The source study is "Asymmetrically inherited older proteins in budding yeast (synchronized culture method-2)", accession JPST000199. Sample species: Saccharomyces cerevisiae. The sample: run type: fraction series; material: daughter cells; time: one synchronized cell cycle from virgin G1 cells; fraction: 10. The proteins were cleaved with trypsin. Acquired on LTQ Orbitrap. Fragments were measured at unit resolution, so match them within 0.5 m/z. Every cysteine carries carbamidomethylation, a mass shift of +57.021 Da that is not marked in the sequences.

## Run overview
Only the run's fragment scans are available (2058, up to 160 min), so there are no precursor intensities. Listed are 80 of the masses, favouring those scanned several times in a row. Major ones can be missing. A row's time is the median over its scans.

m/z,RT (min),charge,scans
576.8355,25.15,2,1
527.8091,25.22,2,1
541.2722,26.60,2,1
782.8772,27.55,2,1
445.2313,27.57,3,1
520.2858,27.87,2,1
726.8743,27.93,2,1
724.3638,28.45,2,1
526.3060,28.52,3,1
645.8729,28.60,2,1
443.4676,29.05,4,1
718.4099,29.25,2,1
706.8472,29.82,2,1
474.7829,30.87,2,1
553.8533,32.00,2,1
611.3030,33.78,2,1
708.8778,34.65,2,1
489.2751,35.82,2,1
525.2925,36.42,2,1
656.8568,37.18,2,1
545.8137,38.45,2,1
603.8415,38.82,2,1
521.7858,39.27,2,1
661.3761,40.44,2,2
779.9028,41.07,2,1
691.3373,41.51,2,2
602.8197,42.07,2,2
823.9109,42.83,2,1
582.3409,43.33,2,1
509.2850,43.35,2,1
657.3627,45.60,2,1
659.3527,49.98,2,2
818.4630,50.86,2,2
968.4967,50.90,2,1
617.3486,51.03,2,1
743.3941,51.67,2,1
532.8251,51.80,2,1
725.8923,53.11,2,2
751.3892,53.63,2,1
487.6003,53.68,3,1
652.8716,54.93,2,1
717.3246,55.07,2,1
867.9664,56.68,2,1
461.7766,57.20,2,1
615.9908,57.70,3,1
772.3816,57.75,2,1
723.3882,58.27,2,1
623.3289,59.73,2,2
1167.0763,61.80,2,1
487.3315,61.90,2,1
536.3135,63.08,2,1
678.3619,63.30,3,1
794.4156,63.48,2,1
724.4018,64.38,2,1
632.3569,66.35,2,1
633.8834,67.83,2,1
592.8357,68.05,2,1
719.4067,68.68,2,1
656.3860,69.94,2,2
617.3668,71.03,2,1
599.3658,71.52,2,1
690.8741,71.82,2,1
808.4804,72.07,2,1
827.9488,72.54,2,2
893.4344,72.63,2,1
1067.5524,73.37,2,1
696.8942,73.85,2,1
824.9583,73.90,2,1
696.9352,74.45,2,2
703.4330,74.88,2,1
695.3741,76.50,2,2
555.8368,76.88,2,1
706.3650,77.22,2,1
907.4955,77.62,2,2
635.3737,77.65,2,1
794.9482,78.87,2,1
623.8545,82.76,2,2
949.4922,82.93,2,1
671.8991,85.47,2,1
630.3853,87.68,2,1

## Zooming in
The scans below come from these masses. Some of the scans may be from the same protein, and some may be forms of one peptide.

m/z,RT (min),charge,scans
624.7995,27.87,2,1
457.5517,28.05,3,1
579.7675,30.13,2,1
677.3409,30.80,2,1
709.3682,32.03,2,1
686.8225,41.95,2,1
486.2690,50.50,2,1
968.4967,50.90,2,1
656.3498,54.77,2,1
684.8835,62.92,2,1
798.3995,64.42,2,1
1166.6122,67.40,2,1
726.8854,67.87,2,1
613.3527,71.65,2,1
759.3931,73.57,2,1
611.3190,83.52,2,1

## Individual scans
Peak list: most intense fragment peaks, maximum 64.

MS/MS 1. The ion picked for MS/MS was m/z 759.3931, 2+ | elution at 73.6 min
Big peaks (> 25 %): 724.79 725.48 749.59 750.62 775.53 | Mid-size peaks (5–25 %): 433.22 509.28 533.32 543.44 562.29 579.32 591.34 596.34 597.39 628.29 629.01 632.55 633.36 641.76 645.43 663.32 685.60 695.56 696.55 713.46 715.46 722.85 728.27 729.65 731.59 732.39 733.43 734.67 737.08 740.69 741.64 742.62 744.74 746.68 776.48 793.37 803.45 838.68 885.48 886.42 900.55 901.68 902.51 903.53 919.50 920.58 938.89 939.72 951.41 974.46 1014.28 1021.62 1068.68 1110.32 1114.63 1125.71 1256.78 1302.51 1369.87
Putative peptide: FNMGETIPLTFNK[Label:13C(6)], 0.99
From: Aldehyde dehydrogenase [NAD(P)+] 2 (ALD3, P54114)
Fragment ions:
433.22  b4-NH3
562.29  b5-NH3
579.32  b5
628.29  y5
629.01  y11²⁺
663.32  b6-NH3
725.48  y6
775.53  b7-H2O
793.37  b7
838.68  y7
939.72  y8
1068.68  y9
1125.71  y10
1256.78  y11

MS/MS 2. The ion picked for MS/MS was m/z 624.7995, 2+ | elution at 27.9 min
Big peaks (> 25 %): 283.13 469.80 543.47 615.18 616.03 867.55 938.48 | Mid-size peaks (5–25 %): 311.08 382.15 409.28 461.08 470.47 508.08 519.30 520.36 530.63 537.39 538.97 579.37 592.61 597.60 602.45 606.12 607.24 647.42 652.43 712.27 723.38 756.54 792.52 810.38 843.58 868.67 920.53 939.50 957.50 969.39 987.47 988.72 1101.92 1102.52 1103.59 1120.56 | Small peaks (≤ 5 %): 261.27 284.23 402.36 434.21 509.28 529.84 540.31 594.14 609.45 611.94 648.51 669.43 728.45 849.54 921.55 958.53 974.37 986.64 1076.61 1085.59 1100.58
Putative peptide: YFAGSADKFDK, 0.99
From: Aldehyde dehydrogenase [NAD(P)+] 1 (ALD2, P47771)
Fragment ions:
283.13  a2
311.08  b2
382.15  b3
409.28  y3
434.21  y8²⁺
469.80  y9²⁺
519.30  y4-H2O
537.39  y4
543.47  y10²⁺
579.37  b6-H2O
616.03  parent-H2O²⁺
652.43  y5
712.27  b7
723.38  y6
810.38  y7
867.55  y8
868.67  y8 isotope
920.53  y9-H2O
921.55  y9-H2O isotope
938.48  y9
939.50  y9 isotope
969.39  b9-H2O
987.47  b9
1102.52  b10
1103.59  b10 isotope

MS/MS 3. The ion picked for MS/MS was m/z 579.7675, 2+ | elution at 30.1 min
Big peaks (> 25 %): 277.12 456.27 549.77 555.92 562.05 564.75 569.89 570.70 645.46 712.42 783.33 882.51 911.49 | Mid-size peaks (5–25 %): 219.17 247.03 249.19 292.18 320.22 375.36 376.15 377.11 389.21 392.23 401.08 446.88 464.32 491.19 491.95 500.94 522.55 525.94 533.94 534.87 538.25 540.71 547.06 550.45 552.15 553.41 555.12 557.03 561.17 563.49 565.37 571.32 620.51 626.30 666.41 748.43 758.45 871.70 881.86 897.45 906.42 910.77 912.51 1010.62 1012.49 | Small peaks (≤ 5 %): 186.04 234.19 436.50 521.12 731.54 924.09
Putative peptide: FEVACYQNK, 0.99
From: Ribosome maturation protein SDO1 (SDO1, Q07953)
Fragment ions:
249.19  a2
277.12  b2
376.15  b3
389.21  y3
392.23  y6²⁺
570.70  parent-H2O²⁺
712.42  y5
783.33  y6
882.51  y7
1012.49  b8

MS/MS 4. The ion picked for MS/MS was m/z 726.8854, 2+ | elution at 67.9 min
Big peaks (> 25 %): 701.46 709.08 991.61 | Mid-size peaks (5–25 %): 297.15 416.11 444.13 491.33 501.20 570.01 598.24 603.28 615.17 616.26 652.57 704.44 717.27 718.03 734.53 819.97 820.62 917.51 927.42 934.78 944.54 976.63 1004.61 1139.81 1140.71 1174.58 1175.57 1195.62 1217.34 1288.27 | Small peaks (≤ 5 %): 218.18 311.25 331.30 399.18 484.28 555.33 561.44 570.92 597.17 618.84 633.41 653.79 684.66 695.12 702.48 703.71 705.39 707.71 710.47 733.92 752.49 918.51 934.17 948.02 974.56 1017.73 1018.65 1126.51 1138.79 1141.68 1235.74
Putative peptide: EQGFGNLPICIAK[Label:13C(6)], 0.99
From: C-1-tetrahydrofolate synthase, cytoplasmic (ADE3, P07245)
Fragment ions:
297.15  b3-H2O
444.13  b4-H2O
491.33  a5
501.20  b5-H2O
570.01  y10²⁺
598.24  y11²⁺
615.17  b6-H2O
633.41  b6
820.62  y7
917.51  y8-NH3
918.51  y8-NH3 isotope
974.56  y9-NH3
991.61  y9
1138.79  y10
1195.62  y11

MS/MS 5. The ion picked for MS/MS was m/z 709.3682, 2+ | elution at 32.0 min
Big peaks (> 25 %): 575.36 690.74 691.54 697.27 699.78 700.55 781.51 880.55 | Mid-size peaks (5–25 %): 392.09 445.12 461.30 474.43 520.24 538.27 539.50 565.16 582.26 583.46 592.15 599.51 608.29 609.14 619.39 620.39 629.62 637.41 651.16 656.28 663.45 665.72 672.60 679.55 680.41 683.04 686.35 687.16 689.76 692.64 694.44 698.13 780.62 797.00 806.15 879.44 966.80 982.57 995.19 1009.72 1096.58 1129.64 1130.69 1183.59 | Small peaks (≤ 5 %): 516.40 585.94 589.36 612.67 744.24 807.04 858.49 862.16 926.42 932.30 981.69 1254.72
Putative peptide: YASSEVSLNNTVK[Label:13C(6)], 0.99
From: Midasin (MDN1, Q12019)
Fragment ions:
520.24  b5-H2O
538.27  b5
583.46  y11-H2O²⁺
637.41  b6
694.44  y6
781.51  y7
880.55  y8
1009.72  y9
1096.58  y10
1183.59  y11
1254.72  y12

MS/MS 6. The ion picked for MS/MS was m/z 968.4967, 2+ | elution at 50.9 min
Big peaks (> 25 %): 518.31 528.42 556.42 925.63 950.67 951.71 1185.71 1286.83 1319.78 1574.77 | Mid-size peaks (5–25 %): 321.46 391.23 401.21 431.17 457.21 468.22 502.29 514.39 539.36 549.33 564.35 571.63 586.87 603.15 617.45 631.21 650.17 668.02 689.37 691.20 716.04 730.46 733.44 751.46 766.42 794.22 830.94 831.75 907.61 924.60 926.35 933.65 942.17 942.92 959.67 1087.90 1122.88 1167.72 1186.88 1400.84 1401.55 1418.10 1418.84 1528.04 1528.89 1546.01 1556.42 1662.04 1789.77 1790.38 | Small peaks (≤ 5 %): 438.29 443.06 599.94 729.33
Putative peptide: KFDQMTPEQTIVGVSQK, 0.99
From: Vacuolar import and degradation protein 27 (VID27, P40157)
Fragment ions:
391.23  b3
502.29  b4-NH3
518.31  y5
617.45  y6
730.46  y7
733.44  b6-H2O
751.46  b6
830.94  y15²⁺
831.75  y8 or b15²⁺
959.67  y9
1167.72  y11-H2O
1185.71  y11
1186.88  y11 isotope
1286.83  y12
1319.78  b11
1400.84  b12-H2O or y13-NH3
1418.84  b12
1528.89  y14-NH3
1546.01  y14
1574.77  b14
1662.04  b15

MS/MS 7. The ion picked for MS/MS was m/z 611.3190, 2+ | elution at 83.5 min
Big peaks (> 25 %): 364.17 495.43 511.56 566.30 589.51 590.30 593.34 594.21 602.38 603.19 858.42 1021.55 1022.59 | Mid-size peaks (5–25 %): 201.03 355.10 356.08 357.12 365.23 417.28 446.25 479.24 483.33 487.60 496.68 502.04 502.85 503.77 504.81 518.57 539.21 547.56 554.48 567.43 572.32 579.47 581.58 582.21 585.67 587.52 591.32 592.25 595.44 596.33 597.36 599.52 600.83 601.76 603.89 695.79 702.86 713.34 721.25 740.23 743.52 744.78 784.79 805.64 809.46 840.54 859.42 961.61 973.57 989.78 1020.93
Putative peptide: SIYDFILGCK[Label:13C(6)], 0.99
From: Cell division control protein 24 (CDC24, P11433)
Fragment ions:
201.03  b2
364.17  b3
365.23  b3 isotope
479.24  b4
483.33  y4
511.56  y8²⁺
596.33  y5
597.36  y5 isotope
602.38  parent-H2O²⁺
721.25  b6-H2O
743.52  y6
858.42  y7
859.42  y7 isotope
1021.55  y8
1022.59  y8 isotope

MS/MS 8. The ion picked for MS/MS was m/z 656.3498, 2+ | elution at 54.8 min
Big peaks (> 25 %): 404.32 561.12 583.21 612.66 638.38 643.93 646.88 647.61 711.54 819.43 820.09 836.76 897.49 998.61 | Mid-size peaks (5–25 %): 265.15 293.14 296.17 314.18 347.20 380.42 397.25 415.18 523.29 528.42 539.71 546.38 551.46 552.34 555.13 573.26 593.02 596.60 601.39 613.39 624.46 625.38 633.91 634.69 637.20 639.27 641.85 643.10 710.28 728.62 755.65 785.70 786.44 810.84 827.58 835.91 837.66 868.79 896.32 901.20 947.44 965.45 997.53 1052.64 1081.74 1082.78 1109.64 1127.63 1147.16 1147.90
Putative peptide: SPETWSTLGSIK[Label:13C(6)], 0.99
From: Assembly chaperone of RPL4 (ACL4, Q03771)
Fragment ions:
296.17  b3-H2O
314.18  b3
397.25  b4-H2O
415.18  b4
523.29  y5
573.26  a5
583.21  b5-H2O
601.39  b5
612.66  y11²⁺
624.46  y6
625.38  y6 isotope
647.61  parent-H2O²⁺
711.54  y7
897.49  y8
998.61  y9
1109.64  y10-H2O
1127.63  y10

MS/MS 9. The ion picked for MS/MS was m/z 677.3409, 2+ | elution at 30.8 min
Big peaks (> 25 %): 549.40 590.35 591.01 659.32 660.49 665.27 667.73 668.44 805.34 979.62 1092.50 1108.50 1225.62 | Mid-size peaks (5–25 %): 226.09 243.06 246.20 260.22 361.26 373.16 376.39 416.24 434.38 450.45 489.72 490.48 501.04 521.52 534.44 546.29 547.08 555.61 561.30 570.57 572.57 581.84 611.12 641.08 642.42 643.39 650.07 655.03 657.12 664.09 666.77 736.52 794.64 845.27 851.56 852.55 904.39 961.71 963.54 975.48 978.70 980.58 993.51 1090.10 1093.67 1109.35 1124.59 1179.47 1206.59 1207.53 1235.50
Putative peptide: KTGYVPTMDDVK, 0.99
From: ISWI chromatin-remodeling complex ATPase ISW1 (ISW1, P38144)
Fragment ions:
246.20  y2
361.26  y3
450.45  b4
534.44  y9²⁺
549.40  b5
668.44  parent-H2O²⁺
805.34  y7
904.39  y8
975.48  b9-H2O
993.51  b9
1108.50  b10
1109.35  b10 isotope
1124.59  y10
1207.53  b11
1225.62  y11

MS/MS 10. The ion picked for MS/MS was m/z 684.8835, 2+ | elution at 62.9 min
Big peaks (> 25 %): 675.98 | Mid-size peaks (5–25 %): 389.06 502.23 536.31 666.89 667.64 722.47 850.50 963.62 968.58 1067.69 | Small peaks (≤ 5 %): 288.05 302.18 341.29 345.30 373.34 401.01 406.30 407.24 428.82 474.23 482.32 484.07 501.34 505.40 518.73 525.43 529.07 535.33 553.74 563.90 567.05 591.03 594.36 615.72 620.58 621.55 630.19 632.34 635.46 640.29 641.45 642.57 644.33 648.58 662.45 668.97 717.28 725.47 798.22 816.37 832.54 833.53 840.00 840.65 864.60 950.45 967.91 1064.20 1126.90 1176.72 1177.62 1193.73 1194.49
Putative peptide: QNYIQSVELIR[Label:13C(6)], 0.99
From: Exocyst complex component SEC10 (SEC10, Q06245)
Fragment ions:
389.06  b3-NH3
406.30  b3
501.34  b4-H2O
502.23  b4-NH3
536.31  y4
635.46  y5
675.98  parent-H2O²⁺
722.47  y6
850.50  y7
963.62  y8

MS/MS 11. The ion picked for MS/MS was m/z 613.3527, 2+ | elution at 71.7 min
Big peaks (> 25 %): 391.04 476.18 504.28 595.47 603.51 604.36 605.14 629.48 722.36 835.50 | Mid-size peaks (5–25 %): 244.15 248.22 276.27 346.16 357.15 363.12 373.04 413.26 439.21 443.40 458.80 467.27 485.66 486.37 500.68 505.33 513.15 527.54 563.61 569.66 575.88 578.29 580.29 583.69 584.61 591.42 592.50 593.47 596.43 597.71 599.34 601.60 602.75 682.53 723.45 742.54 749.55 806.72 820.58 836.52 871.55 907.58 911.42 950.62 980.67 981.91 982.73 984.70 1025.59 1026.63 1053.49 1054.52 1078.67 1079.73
Putative peptide: TAAFILPMVEK[Label:13C(6)], 0.55
From: ATP-dependent RNA helicase DBP10 (DBP10, Q12389), if the peptide is right
Fragment ions:
244.15  b3
363.12  a4 or y3-H2O
373.04  b4-H2O
391.04  b4
504.28  b5
505.33  b5 isotope
527.54  y9²⁺
599.34  b6-H2O
722.36  y6
723.45  y6 isotope
835.50  y7
836.52  y7 isotope
982.73  y8
1053.49  y9
1054.52  y9 isotope

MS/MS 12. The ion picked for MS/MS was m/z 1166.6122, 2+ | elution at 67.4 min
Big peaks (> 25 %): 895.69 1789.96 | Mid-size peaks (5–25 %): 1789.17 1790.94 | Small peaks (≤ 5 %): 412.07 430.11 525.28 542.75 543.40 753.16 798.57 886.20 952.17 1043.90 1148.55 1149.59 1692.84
Putative peptide: SSAIAIPPPSPASSTNTPNLFEK[Label:13C(6)], 0.90
From: Protein SDS24 (SDS24, P38314)
Fragment ions:
430.11  b5
543.40  b6
895.69  y17²⁺
1692.84  y16
1789.96  y17
1790.94  b19

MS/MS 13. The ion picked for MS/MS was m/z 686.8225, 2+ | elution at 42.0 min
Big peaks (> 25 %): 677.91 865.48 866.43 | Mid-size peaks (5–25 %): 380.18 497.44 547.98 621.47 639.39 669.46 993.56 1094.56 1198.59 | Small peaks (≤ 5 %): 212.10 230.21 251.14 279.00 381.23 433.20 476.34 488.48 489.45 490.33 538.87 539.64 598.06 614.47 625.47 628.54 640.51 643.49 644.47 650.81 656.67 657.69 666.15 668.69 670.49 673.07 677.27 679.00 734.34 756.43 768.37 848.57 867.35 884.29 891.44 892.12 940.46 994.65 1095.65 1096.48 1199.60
Putative peptide: MFTKPEYWDR, 0.99
From: Cell division control protein 73 (CDC73, Q06697)
Fragment ions:
251.14  a2
380.18  b3
381.23  b3 isotope
488.48  y7-H2O²⁺
490.33  b4-H2O
497.44  y7²⁺
538.87  y8-H2O²⁺
547.98  y8²⁺
639.39  y4
640.51  y4 isotope
677.91  parent-H2O²⁺
734.34  b6
768.37  y5
865.48  y6
866.43  y6 isotope
993.56  y7
994.65  y7 isotope
1094.56  y8
1095.65  y8 isotope
1198.59  b9
1199.60  b9 isotope

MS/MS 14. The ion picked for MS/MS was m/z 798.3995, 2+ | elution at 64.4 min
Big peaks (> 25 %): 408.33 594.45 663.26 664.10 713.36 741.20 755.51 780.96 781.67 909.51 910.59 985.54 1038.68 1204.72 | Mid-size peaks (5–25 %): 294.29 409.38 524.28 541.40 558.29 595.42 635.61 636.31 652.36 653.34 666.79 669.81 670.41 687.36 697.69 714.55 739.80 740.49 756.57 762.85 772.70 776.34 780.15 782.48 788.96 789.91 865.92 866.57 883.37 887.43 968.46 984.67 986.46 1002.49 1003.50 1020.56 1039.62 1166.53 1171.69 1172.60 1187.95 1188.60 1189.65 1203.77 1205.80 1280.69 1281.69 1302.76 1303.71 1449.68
Putative peptide: SNNNQEPVLWNFK[Label:13C(6)], 0.99
From: Protein transport protein TIP20 (TIP20, P33891)
Fragment ions:
541.40  b5-NH3
558.29  b5
670.41  b6-NH3
687.36  b6
713.36  y5
714.55  y5 isotope
883.37  b8
909.51  y7
910.59  y7 isotope
968.46  a9
1020.56  y8-H2O
1038.68  y8
1039.62  y8 isotope
1166.53  y9
1280.69  y10
1281.69  y10 isotope

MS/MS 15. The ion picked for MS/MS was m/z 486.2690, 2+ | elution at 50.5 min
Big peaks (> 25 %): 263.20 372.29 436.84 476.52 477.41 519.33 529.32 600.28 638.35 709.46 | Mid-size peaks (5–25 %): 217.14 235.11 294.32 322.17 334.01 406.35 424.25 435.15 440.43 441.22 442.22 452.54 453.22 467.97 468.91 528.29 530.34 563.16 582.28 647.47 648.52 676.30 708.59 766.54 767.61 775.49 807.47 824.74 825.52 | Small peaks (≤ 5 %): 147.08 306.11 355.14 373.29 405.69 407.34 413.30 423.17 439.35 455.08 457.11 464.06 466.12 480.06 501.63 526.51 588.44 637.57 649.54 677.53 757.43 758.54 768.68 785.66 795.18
Putative peptide: unidentified

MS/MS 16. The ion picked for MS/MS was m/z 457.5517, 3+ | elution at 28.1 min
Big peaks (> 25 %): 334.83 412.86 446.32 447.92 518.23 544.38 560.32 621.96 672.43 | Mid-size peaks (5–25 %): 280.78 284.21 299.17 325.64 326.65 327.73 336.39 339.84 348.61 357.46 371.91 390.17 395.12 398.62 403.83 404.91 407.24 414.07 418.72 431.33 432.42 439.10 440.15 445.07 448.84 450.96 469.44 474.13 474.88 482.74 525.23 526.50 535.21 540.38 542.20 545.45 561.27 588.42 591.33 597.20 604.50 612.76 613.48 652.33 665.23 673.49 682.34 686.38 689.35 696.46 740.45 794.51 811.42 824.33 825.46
Putative peptide: KYDQFEFEHK, 0.99
From: Alpha-1,3-mannosyltransferase MNN1 (MNN1, P39106)
Fragment ions:
280.78  y4²⁺
284.21  y2
390.17  b3-NH3
407.24  b3
418.72  y6²⁺
482.74  y7²⁺
518.23  b4-NH3
535.21  b4
540.38  y8²⁺
542.20  y4-H2O
544.38  b8²⁺
560.32  y4
561.27  y4 isotope
612.76  b9²⁺ or y9-H2O²⁺
621.96  y9²⁺
682.34  b5
689.35  y5
811.42  b6

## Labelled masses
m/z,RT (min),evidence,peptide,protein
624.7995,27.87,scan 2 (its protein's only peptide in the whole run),YFAGSADKFDK,ALD2 (rests on one peptide)
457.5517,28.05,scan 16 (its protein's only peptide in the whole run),KYDQFEFEHK,MNN1 (rests on one peptide)
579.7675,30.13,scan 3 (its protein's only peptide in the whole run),FEVACYQNK,SDO1 (rests on one peptide)
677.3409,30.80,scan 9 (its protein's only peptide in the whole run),KTGYVPTMDDVK,ISW1 (rests on one peptide)
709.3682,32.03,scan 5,YASSEVSLNNTVK[Label:13C(6)],MDN1
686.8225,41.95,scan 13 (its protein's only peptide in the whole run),MFTKPEYWDR,CDC73 (rests on one peptide)
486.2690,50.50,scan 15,not assigned,-
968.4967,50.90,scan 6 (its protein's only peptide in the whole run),KFDQMTPEQTIVGVSQK,VID27 (rests on one peptide)
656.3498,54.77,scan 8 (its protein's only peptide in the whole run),SPETWSTLGSIK[Label:13C(6)],ACL4 (rests on one peptide)
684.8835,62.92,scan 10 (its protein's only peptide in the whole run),QNYIQSVELIR[Label:13C(6)],SEC10 (rests on one peptide)
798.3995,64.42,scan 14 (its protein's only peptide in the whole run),SNNNQEPVLWNFK[Label:13C(6)],TIP20 (rests on one peptide)
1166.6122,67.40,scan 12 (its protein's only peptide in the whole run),SSAIAIPPPSPASSTNTPNLFEK[Label:13C(6)],SDS24 (rests on one peptide)
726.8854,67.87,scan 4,EQGFGNLPICIAK[Label:13C(6)],ADE3
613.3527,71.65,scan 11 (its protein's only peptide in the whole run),TAAFILPMVEK[Label:13C(6)] (uncertain),"DBP10, if the peptide is right (rests on one peptide)"
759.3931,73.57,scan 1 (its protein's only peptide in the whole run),FNMGETIPLTFNK[Label:13C(6)],ALD3 (rests on one peptide)
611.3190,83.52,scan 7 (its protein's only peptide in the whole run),SIYDFILGCK[Label:13C(6)],CDC24 (rests on one peptide)